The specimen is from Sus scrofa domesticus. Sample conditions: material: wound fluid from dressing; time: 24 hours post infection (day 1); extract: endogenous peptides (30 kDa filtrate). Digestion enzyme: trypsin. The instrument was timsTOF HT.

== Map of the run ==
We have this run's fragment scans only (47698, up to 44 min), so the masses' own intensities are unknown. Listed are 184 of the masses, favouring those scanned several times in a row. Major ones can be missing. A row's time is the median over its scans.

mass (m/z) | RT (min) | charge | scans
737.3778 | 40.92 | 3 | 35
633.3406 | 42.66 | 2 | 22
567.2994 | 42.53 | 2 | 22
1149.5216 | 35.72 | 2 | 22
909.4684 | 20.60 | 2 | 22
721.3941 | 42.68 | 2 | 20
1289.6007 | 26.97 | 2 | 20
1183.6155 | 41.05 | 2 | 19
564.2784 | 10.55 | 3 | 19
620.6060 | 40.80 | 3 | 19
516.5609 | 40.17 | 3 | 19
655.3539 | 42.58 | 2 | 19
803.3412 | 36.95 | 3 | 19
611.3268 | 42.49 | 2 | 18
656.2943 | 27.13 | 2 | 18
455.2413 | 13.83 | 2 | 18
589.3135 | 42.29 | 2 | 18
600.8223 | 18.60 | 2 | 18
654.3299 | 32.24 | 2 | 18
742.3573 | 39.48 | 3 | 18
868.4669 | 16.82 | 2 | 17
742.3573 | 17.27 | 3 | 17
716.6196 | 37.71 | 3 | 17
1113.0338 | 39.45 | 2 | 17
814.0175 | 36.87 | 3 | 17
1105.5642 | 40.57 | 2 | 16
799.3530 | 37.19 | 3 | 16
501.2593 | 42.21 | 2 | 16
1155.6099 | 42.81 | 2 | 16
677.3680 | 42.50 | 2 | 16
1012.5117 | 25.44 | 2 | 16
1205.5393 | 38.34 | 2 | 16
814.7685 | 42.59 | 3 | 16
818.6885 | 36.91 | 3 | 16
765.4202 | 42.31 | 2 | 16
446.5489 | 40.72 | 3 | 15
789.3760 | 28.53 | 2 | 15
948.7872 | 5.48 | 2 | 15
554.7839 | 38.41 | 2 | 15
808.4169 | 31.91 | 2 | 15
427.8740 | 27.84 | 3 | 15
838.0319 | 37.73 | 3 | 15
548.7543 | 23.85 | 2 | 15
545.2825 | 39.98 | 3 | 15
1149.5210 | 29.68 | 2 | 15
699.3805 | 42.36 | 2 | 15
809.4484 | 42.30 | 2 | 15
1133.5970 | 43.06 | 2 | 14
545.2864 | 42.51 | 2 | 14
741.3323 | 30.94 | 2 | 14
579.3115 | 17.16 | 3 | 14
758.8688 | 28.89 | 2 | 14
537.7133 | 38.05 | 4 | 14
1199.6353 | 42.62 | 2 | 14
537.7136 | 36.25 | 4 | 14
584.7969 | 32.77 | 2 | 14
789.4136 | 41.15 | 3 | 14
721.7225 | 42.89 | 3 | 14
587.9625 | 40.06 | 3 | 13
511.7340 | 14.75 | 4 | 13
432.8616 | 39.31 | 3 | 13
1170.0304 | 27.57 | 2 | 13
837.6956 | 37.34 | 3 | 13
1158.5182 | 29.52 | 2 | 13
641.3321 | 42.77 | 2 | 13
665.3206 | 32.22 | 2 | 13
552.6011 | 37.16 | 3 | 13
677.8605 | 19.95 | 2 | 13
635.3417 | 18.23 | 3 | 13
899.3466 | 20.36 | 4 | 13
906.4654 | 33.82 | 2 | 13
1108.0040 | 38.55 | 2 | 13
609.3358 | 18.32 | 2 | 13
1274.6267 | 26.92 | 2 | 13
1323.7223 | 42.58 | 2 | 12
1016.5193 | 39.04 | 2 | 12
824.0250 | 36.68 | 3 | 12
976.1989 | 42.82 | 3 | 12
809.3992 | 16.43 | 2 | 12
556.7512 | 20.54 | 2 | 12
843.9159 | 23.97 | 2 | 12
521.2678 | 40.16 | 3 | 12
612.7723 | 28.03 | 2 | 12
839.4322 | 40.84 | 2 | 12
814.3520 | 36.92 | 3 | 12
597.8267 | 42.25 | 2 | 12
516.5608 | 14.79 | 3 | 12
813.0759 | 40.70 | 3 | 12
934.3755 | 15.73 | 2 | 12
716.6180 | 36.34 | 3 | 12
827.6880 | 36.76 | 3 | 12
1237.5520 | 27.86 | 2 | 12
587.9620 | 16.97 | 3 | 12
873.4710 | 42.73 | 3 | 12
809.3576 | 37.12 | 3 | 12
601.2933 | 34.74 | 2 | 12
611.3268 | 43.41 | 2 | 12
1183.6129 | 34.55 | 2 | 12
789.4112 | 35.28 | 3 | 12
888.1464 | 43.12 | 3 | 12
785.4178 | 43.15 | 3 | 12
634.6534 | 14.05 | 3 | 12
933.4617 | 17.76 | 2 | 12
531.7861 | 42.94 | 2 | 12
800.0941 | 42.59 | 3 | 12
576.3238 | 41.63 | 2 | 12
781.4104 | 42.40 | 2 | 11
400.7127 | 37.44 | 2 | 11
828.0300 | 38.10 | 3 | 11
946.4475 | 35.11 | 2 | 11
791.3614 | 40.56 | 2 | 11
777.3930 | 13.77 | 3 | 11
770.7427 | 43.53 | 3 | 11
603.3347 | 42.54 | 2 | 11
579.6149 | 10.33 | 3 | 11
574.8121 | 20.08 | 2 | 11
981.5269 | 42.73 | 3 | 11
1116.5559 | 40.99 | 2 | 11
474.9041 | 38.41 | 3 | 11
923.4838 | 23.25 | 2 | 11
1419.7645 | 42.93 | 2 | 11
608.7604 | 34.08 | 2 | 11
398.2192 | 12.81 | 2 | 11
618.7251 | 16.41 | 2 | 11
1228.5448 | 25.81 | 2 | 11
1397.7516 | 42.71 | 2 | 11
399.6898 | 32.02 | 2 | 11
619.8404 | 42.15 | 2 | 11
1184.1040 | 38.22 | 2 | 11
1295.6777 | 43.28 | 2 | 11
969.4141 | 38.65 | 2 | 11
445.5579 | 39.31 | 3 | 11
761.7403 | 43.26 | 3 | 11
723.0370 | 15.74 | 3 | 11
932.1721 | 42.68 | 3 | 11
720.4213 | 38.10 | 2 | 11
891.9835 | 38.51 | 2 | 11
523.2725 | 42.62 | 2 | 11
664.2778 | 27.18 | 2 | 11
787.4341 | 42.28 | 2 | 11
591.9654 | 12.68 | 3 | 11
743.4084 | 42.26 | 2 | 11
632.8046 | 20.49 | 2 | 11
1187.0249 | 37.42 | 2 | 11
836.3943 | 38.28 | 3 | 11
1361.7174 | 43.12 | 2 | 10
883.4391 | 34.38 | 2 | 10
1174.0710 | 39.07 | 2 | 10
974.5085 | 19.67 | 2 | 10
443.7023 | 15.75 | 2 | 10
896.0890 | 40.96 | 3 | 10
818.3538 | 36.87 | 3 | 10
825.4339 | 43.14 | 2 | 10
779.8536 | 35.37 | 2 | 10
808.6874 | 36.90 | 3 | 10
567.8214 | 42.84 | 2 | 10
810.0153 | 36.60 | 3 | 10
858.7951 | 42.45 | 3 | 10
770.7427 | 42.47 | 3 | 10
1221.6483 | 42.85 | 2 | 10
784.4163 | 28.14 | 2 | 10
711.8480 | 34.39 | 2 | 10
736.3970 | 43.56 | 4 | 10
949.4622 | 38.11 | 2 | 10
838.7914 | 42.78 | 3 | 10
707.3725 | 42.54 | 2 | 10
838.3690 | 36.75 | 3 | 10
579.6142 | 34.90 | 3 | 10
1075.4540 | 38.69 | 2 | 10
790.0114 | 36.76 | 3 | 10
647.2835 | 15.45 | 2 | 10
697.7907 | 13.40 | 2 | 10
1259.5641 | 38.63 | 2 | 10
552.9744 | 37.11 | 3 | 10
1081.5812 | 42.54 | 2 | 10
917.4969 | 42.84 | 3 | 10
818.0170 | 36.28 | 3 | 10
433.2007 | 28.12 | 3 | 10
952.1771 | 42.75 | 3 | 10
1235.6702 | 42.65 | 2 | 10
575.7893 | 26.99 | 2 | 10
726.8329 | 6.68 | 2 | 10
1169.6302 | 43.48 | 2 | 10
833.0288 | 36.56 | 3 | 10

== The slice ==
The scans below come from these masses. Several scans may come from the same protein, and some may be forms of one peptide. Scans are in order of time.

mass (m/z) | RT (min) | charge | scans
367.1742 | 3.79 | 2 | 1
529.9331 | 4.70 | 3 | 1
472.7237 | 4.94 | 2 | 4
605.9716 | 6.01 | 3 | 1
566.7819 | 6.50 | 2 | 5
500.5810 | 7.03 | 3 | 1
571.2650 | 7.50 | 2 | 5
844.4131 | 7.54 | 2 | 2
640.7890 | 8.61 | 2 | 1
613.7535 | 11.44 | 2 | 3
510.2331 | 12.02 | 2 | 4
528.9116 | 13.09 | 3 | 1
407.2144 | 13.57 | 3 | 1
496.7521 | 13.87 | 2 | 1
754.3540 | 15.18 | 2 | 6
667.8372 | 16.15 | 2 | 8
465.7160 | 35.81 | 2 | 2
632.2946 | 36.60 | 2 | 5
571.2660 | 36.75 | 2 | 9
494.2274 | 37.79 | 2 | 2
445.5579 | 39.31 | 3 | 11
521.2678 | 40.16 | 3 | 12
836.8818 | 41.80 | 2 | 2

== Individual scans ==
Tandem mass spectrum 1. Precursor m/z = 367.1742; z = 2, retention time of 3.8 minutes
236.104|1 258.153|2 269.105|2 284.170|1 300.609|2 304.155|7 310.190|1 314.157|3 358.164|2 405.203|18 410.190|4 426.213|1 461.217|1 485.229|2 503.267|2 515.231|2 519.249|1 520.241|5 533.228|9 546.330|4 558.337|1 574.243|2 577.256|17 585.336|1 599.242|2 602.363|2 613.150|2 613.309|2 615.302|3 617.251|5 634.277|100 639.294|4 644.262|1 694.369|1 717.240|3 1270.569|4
Best match: VGGDERT
Assignment confidence: very strong, 99%
Fragment ions: {"405.20": "y3", "520.24": "y4", "577.26": "y5", "634.28": "y6", "258.15": "y2-H2O", "617.25": "y6-NH3"}

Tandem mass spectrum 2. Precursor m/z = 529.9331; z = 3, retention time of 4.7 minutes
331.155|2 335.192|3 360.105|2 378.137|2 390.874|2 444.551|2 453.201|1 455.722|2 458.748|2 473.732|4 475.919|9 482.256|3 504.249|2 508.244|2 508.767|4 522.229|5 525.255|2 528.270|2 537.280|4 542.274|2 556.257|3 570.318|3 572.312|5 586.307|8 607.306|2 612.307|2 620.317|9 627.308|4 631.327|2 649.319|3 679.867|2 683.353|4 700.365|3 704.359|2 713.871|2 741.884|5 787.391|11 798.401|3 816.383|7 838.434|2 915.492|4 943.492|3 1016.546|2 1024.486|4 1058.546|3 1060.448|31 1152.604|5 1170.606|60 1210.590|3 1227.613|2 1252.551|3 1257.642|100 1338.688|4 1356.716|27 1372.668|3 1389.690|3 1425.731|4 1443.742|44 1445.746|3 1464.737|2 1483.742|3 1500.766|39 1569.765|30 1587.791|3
Best match: SGSVSPGTKSEVHTSK
Assignment confidence: very strong, 99%
Fragment ions: {"335.19": "y3", "700.37": "y6", "787.39": "y7", "915.49": "y8", "1016.55": "y9", "508.77": "y9^2", "537.28": "y10^2", "1170.61": "y11", "1257.64": "y12", "1356.72": "y13", "1443.74": "y14", "1500.77": "y15", "331.16": "b4", "627.31": "b13^2", "528.27": "y10-H2O^2", "1152.60": "y11-H2O", "620.32": "y12-H2O^2", "1338.69": "y13-H2O", "1425.73": "y14-H2O", "713.87": "y14-NH3^2", "1483.74": "y15-NH3", "741.88": "y15-H2O^2", "1587.79": "prec"}

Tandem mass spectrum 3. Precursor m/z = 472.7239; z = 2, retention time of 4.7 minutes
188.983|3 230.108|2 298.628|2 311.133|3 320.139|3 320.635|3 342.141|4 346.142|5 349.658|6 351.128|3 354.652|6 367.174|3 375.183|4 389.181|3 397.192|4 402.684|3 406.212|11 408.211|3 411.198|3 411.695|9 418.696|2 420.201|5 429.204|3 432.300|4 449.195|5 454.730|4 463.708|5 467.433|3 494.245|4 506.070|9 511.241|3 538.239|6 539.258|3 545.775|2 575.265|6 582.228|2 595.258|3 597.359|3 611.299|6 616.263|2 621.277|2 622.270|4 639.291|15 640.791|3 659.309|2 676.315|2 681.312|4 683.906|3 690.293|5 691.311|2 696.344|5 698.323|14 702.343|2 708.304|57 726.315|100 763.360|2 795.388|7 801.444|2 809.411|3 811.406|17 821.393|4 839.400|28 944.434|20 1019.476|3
Best match: HRDETSLS
Assignment confidence: moderate, 80%
Fragment ions: {"538.24": "b4", "639.29": "b5", "726.32": "b6", "839.40": "b7", "420.20": "b7^2", "621.28": "b5-H2O", "622.27": "b5-NH3", "708.30": "b6-H2O", "354.65": "b6-H2O^2", "821.39": "b7-H2O", "411.20": "b7-H2O^2", "411.70": "b7-NH3^2", "698.32": "a6", "811.41": "a7"}

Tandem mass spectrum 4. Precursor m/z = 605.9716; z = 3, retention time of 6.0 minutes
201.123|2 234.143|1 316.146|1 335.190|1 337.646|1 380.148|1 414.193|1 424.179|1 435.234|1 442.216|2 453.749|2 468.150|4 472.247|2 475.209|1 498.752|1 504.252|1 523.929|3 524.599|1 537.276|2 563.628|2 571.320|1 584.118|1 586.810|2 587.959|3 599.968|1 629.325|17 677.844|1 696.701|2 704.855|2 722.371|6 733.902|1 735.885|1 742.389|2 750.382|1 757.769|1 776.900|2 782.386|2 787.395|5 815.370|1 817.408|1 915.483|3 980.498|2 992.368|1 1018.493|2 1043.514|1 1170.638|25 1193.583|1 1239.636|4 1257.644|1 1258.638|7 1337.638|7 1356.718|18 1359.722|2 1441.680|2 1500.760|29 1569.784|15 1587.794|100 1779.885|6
Against scan 2, this peptide measures about 228.12 Da heavier. The peaks in common include that scan's y3, y7, y8, y10^2, y12, y13 and y15.
Best match: EVSGSVSPGTKSEVHTSK
Assignment confidence: very strong, 99%
Fragment ions: {"234.14": "y2", "335.19": "y3", "472.25": "y4", "571.32": "y5", "787.40": "y7", "915.48": "y8", "537.28": "y10^2", "1257.64": "y12", "629.33": "y12^2", "1356.72": "y13", "722.37": "y14^2", "1500.76": "y15", "1587.79": "y16", "316.15": "b3", "1239.64": "y12-H2O", "1569.78": "y16-H2O", "201.12": "a2", "599.97": "prec-H2O^3"}

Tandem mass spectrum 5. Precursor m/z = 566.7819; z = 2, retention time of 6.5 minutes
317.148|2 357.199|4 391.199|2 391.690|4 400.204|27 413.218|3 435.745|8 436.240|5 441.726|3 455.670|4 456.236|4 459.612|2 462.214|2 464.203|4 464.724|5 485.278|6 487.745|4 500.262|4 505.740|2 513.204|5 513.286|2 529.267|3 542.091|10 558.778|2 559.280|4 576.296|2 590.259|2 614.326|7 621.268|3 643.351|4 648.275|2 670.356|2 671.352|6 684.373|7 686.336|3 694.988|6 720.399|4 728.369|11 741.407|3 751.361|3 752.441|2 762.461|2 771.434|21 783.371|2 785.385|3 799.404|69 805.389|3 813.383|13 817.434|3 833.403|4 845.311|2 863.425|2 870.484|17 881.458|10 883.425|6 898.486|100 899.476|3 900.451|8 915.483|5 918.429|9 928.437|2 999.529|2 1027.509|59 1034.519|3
Best match: TINREGGAVES
Assignment confidence: very strong, 99%
Fragment ions: {"462.21": "y5", "648.28": "y7", "918.43": "y9", "485.28": "b4", "614.33": "b5", "671.35": "b6", "728.37": "b7", "799.40": "b8", "400.20": "b8^2", "898.49": "b9", "1027.51": "b10", "391.20": "b8-H2O^2", "391.69": "b8-NH3^2", "881.46": "b9-NH3", "505.74": "b10-NH3^2", "643.35": "a6"}

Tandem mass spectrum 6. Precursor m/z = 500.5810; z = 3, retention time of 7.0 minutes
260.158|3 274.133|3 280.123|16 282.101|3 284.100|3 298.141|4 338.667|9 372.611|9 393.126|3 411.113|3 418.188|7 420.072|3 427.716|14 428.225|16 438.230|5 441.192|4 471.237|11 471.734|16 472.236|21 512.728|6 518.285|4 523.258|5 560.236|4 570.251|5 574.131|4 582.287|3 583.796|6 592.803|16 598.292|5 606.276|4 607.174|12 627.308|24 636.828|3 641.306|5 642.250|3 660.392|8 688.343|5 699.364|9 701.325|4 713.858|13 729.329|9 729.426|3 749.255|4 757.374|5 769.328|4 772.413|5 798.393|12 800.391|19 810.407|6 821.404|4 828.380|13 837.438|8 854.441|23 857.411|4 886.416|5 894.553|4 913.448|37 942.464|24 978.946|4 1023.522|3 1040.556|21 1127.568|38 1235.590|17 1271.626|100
Relative to scan 4, this peptide measures about 316.17 Da lighter. Moved by the same mass, divided by the ion's charge: that scan's y12^2 to 471.24 (y9^2 here), y13 to 1040.56 (y10 here), y16 to 1271.63 (y13 here).
Best match: EVSGSVSPGTKSEVH
Assignment confidence: very strong, 99%
Fragment ions: {"757.37": "y7", "854.44": "y8", "427.72": "y8^2", "471.24": "y9^2", "1040.56": "y10", "1127.57": "y11", "592.80": "y12^2", "1271.63": "y13", "800.39": "b9", "582.29": "y5-NH3", "1023.52": "y10-NH3", "583.80": "y12-H2O^2", "627.31": "y13-H2O^2", "298.14": "b3-H2O"}

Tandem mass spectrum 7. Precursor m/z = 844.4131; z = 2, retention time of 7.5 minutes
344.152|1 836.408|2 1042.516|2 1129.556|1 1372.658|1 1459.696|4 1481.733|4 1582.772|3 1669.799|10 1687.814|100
Relative to scan 4, the neutral mass is about 128.08 Da lighter. Moved by the same mass: that scan's y12 to 1129.56 (y11 here), y15 to 1372.66 (y14 here), y16 to 1459.70 (y15 here).
Best match: EVSGSVSPGTKSEVHTS
Assignment confidence: strong, 90%
Fragment ions: {"344.15": "y3", "1042.52": "y10", "1129.56": "y11", "1372.66": "y14", "1459.70": "y15", "1481.73": "b15", "1582.77": "b16", "1687.81": "prec"}

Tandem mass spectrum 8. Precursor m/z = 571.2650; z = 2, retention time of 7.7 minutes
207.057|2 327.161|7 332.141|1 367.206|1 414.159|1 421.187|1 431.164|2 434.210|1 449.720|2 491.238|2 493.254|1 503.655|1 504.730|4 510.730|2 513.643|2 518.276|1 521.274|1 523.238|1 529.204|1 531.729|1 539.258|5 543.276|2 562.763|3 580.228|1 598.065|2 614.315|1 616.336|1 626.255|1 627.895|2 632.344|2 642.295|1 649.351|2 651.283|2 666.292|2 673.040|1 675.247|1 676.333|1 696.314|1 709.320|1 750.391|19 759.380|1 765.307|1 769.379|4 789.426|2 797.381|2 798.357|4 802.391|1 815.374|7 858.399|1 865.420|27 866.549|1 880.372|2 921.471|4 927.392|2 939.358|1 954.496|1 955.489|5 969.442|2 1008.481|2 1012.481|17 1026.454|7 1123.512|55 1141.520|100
Best match: EFDGKTHPGGP
Assignment confidence: very strong, 99%
Fragment ions: {"327.16": "y4", "750.39": "y8", "865.42": "y9", "1012.48": "y10", "815.37": "b7", "969.44": "b9", "1026.45": "b10", "676.33": "y7-NH3", "431.16": "b4-H2O", "798.36": "b7-NH3", "504.73": "b10-H2O^2", "562.76": "prec-NH3^2", "1141.52": "prec", "367.21": "int(KTH)"}

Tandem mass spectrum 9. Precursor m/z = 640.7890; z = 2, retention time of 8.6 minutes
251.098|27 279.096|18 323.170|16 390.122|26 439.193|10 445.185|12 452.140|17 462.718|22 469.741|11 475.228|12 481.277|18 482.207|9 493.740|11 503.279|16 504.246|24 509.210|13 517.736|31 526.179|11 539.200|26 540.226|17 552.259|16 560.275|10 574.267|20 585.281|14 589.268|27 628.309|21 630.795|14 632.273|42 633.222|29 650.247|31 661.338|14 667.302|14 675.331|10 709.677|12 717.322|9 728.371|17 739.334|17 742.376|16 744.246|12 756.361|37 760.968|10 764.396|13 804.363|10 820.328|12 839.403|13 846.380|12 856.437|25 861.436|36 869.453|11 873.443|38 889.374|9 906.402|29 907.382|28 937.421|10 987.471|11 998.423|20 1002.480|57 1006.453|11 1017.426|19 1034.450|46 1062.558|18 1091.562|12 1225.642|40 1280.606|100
Best match: DYENQQKQLD
Assignment confidence: very strong, 99%
Fragment ions: {"503.28": "y4", "873.44": "y7", "1002.48": "y8", "279.10": "b2", "650.25": "b5", "906.40": "b7", "1034.45": "b8", "517.74": "b8^2", "574.27": "b9^2", "742.38": "y6-NH3", "390.12": "b3-H2O", "633.22": "b5-NH3", "889.37": "b7-NH3", "445.19": "b7-NH3^2", "1017.43": "b8-NH3", "509.21": "b8-NH3^2", "251.10": "a2", "1006.45": "a8", "632.27": "prec-NH3^2"}

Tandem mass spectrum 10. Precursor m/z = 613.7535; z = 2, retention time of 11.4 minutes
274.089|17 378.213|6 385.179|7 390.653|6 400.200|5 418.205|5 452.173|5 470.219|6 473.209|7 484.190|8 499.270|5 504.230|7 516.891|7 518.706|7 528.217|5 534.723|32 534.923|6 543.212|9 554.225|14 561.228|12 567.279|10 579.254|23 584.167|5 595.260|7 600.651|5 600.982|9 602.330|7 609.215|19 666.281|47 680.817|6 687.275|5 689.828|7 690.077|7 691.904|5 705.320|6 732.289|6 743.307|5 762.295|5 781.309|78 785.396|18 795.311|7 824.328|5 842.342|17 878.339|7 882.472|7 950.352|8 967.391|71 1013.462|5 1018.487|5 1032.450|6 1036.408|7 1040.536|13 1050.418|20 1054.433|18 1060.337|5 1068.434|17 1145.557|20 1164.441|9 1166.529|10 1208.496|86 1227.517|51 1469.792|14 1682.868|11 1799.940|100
Best match: TGTWDSGHPDPG
Assignment confidence: very strong, 99%
Fragment ions: {"385.18": "y4", "579.25": "y6", "666.28": "y7", "781.31": "y8", "967.39": "y9", "484.19": "y9^2", "1068.43": "y10", "534.72": "y10^2", "561.23": "b5", "842.34": "b8", "1054.43": "b10", "504.23": "y5-H2O", "1050.42": "y10-H2O", "554.23": "y11-H2O^2", "543.21": "b5-H2O", "687.28": "b7-H2O", "824.33": "b8-H2O", "1036.41": "b10-H2O", "518.71": "b10-H2O^2"}

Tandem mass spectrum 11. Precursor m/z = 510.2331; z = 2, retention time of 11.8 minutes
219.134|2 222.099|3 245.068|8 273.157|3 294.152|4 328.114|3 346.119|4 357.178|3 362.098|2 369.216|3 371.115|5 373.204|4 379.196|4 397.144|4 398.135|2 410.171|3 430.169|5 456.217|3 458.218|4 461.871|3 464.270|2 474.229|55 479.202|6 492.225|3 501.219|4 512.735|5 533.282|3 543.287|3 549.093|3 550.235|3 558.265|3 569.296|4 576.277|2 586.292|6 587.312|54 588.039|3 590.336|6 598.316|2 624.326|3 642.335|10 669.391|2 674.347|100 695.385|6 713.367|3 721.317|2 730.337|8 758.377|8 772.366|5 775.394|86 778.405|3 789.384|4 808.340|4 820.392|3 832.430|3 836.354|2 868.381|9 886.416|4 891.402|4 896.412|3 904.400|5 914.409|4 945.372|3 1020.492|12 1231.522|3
Best match: DETSLSRDP
Assignment confidence: very strong, 99%
Fragment ions: {"474.23": "y4", "587.31": "y5", "674.35": "y6", "775.39": "y7", "346.12": "b3", "789.38": "b7", "904.40": "b8", "456.22": "y4-H2O", "569.30": "y5-H2O", "758.38": "y7-NH3", "379.20": "y7-H2O^2", "886.42": "y8-H2O", "328.11": "b3-H2O"}

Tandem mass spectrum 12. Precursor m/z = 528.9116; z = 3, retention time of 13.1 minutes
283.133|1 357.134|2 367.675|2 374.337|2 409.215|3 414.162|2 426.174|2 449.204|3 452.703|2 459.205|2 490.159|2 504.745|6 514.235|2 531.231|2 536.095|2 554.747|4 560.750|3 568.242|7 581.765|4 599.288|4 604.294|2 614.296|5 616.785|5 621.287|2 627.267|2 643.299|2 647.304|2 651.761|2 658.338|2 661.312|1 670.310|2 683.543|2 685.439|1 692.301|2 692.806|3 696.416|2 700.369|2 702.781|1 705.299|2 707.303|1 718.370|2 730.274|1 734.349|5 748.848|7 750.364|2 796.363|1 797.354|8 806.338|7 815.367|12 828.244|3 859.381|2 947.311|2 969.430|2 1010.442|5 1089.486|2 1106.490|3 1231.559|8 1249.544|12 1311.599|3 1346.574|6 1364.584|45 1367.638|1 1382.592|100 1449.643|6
Best match: no reliable match

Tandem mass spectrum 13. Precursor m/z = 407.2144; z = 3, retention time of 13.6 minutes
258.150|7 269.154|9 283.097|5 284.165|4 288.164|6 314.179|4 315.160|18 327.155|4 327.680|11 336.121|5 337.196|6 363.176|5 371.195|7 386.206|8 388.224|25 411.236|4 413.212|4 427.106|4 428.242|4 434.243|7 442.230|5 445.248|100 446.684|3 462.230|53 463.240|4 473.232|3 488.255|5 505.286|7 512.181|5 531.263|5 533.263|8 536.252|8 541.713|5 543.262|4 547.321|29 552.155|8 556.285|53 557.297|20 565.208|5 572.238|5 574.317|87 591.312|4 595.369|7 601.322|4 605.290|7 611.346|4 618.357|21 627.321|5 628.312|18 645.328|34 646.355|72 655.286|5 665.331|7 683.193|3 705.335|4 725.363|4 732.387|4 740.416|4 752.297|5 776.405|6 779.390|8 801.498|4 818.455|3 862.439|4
Best match: KGEFLAEGGGVR
Assignment confidence: strong, 95%
Fragment ions: {"388.22": "y4", "445.25": "y5", "645.33": "y7", "315.16": "b3", "462.23": "b4", "288.16": "b5^2", "646.36": "b6", "314.18": "y3-NH3", "556.29": "y6-H2O", "627.32": "y7-H2O", "628.31": "y7-NH3", "740.42": "y8-H2O", "371.20": "y8-NH3^2", "557.30": "b5-H2O", "618.36": "a6"}

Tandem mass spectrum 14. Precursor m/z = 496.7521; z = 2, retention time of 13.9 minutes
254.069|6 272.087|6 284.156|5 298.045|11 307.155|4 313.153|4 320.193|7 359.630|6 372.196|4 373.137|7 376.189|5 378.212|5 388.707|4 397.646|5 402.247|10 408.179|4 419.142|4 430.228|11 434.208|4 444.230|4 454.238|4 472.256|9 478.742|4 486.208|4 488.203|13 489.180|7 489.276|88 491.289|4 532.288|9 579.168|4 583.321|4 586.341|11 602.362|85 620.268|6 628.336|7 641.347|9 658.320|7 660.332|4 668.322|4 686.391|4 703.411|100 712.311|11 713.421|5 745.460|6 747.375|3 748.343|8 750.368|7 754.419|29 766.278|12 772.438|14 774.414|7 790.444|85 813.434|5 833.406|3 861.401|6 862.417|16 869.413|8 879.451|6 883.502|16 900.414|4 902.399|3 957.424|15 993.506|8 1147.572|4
Best match: DSSTLSRNI
Assignment confidence: very strong, 99%
Fragment ions: {"402.25": "y3", "489.28": "y4", "602.36": "y5", "703.41": "y6", "790.44": "y7", "861.40": "b8", "472.26": "y4-NH3", "686.39": "y6-NH3", "772.44": "y7-H2O", "272.09": "b3-H2O", "373.14": "b4-H2O"}

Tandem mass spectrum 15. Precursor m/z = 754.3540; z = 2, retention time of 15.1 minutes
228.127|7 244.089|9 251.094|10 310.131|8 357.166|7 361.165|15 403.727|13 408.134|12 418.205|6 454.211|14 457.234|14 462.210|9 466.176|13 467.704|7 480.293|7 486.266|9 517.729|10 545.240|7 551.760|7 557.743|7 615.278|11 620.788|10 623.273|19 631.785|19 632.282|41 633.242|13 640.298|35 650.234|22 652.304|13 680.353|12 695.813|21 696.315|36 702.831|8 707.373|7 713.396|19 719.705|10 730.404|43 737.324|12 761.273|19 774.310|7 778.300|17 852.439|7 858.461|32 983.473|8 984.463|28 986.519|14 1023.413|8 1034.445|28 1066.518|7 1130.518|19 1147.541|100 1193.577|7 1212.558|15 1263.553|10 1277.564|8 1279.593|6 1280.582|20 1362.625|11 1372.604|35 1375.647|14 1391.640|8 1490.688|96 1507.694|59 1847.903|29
Relative to scan 9, this peptide measures about 227.13 Da heavier. Shared peaks include that scan's b5, b8 and b8^2. Shifted by that mass: scan 9's y4 to 730.40 (y6 here).
Best match: DYENQQKQLDQV
Assignment confidence: very strong, 99%
Fragment ions: {"361.17": "y3", "730.40": "y6", "858.46": "y7", "986.52": "y8", "408.13": "b3", "650.23": "b5", "778.30": "b6", "1034.45": "b8", "517.73": "b8^2", "1147.54": "b9", "631.79": "b10^2", "695.81": "b11^2", "457.23": "y4-NH3", "713.40": "y6-NH3", "1212.56": "y10-NH3", "1375.65": "y11-NH3", "761.27": "b6-NH3", "1130.52": "b9-NH3", "623.27": "b10-NH3^2", "1372.60": "b11-H2O", "1507.69": "prec", "244.09": "int(EN)"}

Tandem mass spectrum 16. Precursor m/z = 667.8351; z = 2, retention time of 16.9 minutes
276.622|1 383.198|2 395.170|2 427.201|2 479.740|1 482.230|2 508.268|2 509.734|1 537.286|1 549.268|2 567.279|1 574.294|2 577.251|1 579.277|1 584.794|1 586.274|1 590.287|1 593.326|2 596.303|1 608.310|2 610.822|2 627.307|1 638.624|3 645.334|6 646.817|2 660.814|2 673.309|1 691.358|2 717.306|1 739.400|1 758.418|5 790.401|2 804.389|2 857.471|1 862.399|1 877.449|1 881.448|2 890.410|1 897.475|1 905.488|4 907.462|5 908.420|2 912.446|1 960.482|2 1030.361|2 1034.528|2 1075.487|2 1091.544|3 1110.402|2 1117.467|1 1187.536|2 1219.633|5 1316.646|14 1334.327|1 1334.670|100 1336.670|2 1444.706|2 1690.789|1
Best match: DKGEFLAEGGGVR
Assignment confidence: strong, 90%
Fragment ions: {"574.29": "y6", "645.33": "y7", "758.42": "y8", "905.49": "y9", "1034.53": "y10", "1091.54": "y11", "1219.63": "y12", "577.25": "b5", "890.41": "b8", "673.31": "b6-NH3", "549.27": "a5", "1334.67": "prec"}

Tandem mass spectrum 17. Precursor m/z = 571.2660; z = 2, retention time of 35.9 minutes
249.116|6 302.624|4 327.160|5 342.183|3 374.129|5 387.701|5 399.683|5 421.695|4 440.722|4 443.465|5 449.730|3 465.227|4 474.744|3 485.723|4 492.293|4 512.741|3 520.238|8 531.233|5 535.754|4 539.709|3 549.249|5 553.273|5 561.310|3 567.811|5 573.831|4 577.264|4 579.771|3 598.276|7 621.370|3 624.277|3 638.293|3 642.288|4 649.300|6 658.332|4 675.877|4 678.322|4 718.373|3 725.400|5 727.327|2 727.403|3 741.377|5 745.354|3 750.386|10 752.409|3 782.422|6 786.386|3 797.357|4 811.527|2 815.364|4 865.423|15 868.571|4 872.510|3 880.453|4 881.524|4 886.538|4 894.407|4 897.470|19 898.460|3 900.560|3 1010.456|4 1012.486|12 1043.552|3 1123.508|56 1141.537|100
The same precursor as scan 8, but 28 min later. Recurring here: scan 8's b7, y4, y8, y9 and y10.
Best match: EFDGKTHPGGP
Assignment confidence: very strong, 99%
Fragment ions: {"327.16": "y4", "750.39": "y8", "865.42": "y9", "1012.49": "y10", "577.26": "b5", "678.32": "b6", "815.36": "b7", "374.13": "b3-H2O", "797.36": "b7-H2O", "894.41": "b8-H2O"}

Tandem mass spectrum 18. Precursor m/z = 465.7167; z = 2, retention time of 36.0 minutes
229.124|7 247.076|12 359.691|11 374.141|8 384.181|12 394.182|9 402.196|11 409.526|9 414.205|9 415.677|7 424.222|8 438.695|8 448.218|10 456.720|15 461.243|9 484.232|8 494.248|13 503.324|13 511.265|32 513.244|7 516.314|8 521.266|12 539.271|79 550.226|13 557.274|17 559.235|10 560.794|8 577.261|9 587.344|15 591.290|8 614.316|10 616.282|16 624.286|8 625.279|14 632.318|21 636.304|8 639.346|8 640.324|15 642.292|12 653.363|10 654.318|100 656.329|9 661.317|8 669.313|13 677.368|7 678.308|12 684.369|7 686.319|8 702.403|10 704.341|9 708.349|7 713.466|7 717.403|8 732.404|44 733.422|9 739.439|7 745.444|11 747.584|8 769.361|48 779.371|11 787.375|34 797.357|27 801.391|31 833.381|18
Compared with scan 17, this peptide measures about 211.10 Da lighter. The peaks in common include that scan's b5 and b6. Shifted by that mass: scan 17's y9 to 654.32 (y6 here), y10 to 801.39 (y7 here).
Best match: EFDGKTHP
Assignment confidence: strong, 95%
Fragment ions: {"654.32": "y6", "801.39": "y7", "577.26": "b5", "678.31": "b6", "636.30": "y6-H2O", "374.14": "b3-H2O", "797.36": "b7-H2O", "456.72": "prec-H2O^2", "402.20": "int(DGKT)", "448.22": "int(FDGK)"}

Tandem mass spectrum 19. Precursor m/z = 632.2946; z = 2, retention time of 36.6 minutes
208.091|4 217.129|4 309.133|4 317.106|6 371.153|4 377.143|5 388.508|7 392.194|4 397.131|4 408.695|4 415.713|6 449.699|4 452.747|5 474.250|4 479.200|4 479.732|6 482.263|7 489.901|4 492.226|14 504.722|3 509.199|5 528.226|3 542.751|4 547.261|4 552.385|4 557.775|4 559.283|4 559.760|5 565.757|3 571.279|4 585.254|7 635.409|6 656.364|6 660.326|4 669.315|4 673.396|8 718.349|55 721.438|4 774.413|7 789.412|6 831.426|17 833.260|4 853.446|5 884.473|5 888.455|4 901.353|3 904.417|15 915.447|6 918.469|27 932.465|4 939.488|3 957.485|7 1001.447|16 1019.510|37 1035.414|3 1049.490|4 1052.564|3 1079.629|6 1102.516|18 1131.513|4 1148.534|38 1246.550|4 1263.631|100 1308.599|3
Relative to scan 11, this peptide measures about 244.12 Da heavier. Recurring here: scan 11's b8. Shifted by that mass: that scan's y4 to 718.35 (y6 here), y5 to 831.43 (y7 here), y6 to 918.47 (y8 here), y7 to 1019.51 (y9 here).
Best match: DETSLSRDPFP
Assignment confidence: very strong, 99%
Fragment ions: {"718.35": "y6", "831.43": "y7", "918.47": "y8", "1019.51": "y9", "904.42": "b8", "1001.45": "b9", "1148.53": "b10", "528.23": "b5-H2O", "492.23": "b9-H2O^2", "1131.51": "b10-NH3", "565.76": "b10-H2O^2"}

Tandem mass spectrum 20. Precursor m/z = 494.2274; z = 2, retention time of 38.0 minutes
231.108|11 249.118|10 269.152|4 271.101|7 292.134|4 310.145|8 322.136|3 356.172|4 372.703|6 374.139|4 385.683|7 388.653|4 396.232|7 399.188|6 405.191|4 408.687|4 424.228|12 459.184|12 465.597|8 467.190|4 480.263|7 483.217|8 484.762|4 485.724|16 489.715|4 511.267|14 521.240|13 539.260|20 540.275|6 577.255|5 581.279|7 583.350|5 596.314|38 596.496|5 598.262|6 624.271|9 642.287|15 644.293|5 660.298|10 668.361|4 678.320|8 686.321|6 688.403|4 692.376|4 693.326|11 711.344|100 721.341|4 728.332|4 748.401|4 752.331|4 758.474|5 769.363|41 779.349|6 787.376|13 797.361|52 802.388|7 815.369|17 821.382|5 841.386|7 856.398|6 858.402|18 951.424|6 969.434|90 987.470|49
Relative to scan 18, the neutral mass is about 57.02 Da heavier. Shared peaks include scan 18's b5 and b6. Moved by the same mass: that scan's y6 to 711.34 (y7 here), y7 to 858.40 (y8 here).
Best match: EFDGKTHPG
Assignment confidence: very strong, 99%
Fragment ions: {"310.15": "y3", "596.31": "y6", "711.34": "y7", "356.17": "y7^2", "858.40": "y8", "577.26": "b5", "678.32": "b6", "815.37": "b7", "693.33": "y7-H2O", "841.39": "y8-NH3", "374.14": "b3-H2O", "660.30": "b6-H2O", "797.36": "b7-H2O", "399.19": "b7-H2O^2", "485.72": "prec-NH3^2", "424.23": "int(GKTH)"}

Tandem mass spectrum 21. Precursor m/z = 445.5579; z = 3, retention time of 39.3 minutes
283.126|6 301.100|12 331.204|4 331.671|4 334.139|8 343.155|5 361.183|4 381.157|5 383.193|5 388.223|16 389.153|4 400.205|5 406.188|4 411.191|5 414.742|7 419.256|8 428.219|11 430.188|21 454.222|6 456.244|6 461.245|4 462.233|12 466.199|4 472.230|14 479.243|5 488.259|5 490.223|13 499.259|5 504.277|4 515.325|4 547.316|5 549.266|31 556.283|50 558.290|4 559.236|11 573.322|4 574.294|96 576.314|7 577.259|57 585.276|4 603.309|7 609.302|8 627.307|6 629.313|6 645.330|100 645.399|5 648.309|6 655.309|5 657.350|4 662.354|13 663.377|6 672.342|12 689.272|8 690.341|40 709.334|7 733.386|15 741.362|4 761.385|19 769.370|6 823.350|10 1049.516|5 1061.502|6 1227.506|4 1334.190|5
Same neutral mass as scan 16, at another charge, but 22 min later. Shared peaks include scan 16's b5, y6 and y7.
Best match: DKGEFLAEGGGVR
Assignment confidence: very strong, 99%
Fragment ions: {"331.20": "y3", "388.22": "y4", "574.29": "y6", "645.33": "y7", "430.19": "b4", "577.26": "b5", "690.34": "b6", "761.39": "b7", "1061.50": "b11", "428.22": "y5-NH3", "556.28": "y6-H2O", "672.34": "b6-H2O", "549.27": "a5", "733.39": "a7", "334.14": "int(GEF)", "462.23": "int(KGEF)"}

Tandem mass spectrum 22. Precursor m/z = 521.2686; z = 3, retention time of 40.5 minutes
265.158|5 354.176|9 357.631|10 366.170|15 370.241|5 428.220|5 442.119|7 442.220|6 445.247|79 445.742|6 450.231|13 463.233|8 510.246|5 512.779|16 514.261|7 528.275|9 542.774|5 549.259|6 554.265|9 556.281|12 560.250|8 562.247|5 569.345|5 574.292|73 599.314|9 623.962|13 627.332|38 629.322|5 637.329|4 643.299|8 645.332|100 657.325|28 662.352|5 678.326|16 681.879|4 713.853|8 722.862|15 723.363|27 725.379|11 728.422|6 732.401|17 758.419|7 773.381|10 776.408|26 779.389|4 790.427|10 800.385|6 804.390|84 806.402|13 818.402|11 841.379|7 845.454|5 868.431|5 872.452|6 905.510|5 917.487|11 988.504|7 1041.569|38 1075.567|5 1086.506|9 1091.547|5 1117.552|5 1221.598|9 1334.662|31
Relative to scan 16, this peptide measures about 227.13 Da heavier. The peaks in common include scan 16's y6, y7, y8 and y11. Shifted by that mass: that scan's b5 to 804.39 (b7 here), b8 to 1117.55 (b10 here).
Best match: VQDKGEFLAEGGGVR
Assignment confidence: very strong, 99%
Fragment ions: {"445.25": "y5", "574.29": "y6", "645.33": "y7", "758.42": "y8", "1091.55": "y11", "1334.66": "y13", "528.28": "b5", "657.33": "b6", "804.39": "b7", "917.49": "b8", "988.50": "b9", "1117.55": "b10", "428.22": "y5-NH3", "556.28": "y6-H2O", "627.33": "y7-H2O", "722.86": "y14-H2O^2", "723.36": "y14-NH3^2", "450.23": "b8-H2O^2", "629.32": "a6"}

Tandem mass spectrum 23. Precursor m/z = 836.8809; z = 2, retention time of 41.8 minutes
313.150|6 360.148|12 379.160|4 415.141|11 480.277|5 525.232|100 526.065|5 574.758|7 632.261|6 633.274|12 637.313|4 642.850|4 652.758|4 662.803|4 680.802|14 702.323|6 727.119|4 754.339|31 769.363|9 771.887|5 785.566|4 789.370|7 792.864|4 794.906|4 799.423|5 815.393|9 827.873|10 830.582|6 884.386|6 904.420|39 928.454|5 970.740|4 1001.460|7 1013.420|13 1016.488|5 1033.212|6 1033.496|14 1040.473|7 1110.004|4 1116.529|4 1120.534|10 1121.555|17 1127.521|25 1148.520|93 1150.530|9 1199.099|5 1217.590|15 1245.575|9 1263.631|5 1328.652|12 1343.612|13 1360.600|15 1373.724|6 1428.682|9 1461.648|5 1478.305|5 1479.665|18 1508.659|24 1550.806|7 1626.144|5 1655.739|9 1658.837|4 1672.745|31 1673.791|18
Against scan 19, this peptide measures about 409.17 Da heavier. Recurring here: scan 19's b9 and b10. Moved by the same mass: scan 19's y6 to 1127.52 (y9 here), y9 to 1428.68 (y12 here).
Best match: DETSLSRDPFPDFF
Assignment confidence: very strong, 99%
Fragment ions: {"313.15": "y2", "525.23": "y4", "769.36": "y6", "884.39": "y7", "1040.47": "y8", "1127.52": "y9", "1428.68": "y12", "633.27": "b6", "789.37": "b7", "1001.46": "b9", "1148.52": "b10", "574.76": "b10^2", "1245.58": "b11", "1360.60": "b12", "680.80": "b12^2", "754.34": "b13^2", "415.14": "b4-H2O", "1120.53": "a10", "827.87": "prec-H2O^2", "1672.75": "prec"}

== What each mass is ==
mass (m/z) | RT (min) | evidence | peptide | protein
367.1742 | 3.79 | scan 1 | VGGDERT | Fibrinogen alpha chain (A0A8D1JIP8)
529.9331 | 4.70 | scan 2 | SGSVSPGTKSEVHTSK | Fibrinogen alpha chain (A0A8D1JIP8)
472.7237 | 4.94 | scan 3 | HRDETSLS (uncertain) | Fibrinogen alpha chain (A0A8D1JIP8), if the peptide is right
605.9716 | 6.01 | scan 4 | EVSGSVSPGTKSEVHTSK | Fibrinogen alpha chain (A0A8D1JIP8)
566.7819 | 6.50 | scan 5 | TINREGGAVES | Fibrinogen alpha chain (A0A8D1JIP8)
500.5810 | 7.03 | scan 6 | EVSGSVSPGTKSEVH | Fibrinogen alpha chain (A0A8D1JIP8)
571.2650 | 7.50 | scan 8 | EFDGKTHPGGP | Fibrinogen alpha chain (A0A8D1JIP8)
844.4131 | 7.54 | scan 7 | EVSGSVSPGTKSEVHTS | Fibrinogen alpha chain (A0A8D1JIP8)
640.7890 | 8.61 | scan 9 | DYENQQKQLD | Fibrinogen alpha chain (A0A8D1JIP8)
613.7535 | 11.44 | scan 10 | TGTWDSGHPDPG | Fibrinogen alpha chain (A0A8D1JIP8)
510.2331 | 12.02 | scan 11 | DETSLSRDP | Fibrinogen alpha chain (A0A8D1JIP8)
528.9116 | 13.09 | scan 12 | unknown | -
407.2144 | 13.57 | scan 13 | KGEFLAEGGGVR | Fibrinogen alpha chain (A0A8D1JIP8)
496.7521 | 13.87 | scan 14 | DSSTLSRNI | Fibrinogen alpha chain (A0A8D1JIP8)
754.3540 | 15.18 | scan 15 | DYENQQKQLDQV | Fibrinogen alpha chain (A0A8D1JIP8)
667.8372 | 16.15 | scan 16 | DKGEFLAEGGGVR | Fibrinogen alpha chain (A0A8D1JIP8)
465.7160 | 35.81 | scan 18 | EFDGKTHP | Fibrinogen alpha chain (A0A8D1JIP8)
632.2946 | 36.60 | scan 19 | DETSLSRDPFP | Fibrinogen alpha chain (A0A8D1JIP8)
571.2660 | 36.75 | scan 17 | EFDGKTHPGGP | Fibrinogen alpha chain (A0A8D1JIP8)
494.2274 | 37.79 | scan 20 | EFDGKTHPG | Fibrinogen alpha chain (A0A8D1JIP8)
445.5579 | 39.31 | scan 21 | DKGEFLAEGGGVR | Fibrinogen alpha chain (A0A8D1JIP8)
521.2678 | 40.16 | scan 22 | VQDKGEFLAEGGGVR | Fibrinogen alpha chain (A0A8D1JIP8)
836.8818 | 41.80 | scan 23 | DETSLSRDPFPDFF | Fibrinogen alpha chain (A0A8D1JIP8)

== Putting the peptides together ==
- Scans 1, 2, 4, 5, 6, 7, 8, 9, 10, 11, 13, 14, 15, 16, 17, 18, 19, 20, 21, 22 and 23: 19 peptides of Fibrinogen alpha chain (A0A8D1JIP8). These scans cover residues 22-36, 102-110, 197-208, 265-271, 341-352, 480-497, 582-595, 601-611 and 643-653 of its 923 residues. Scan 3 may belong here too.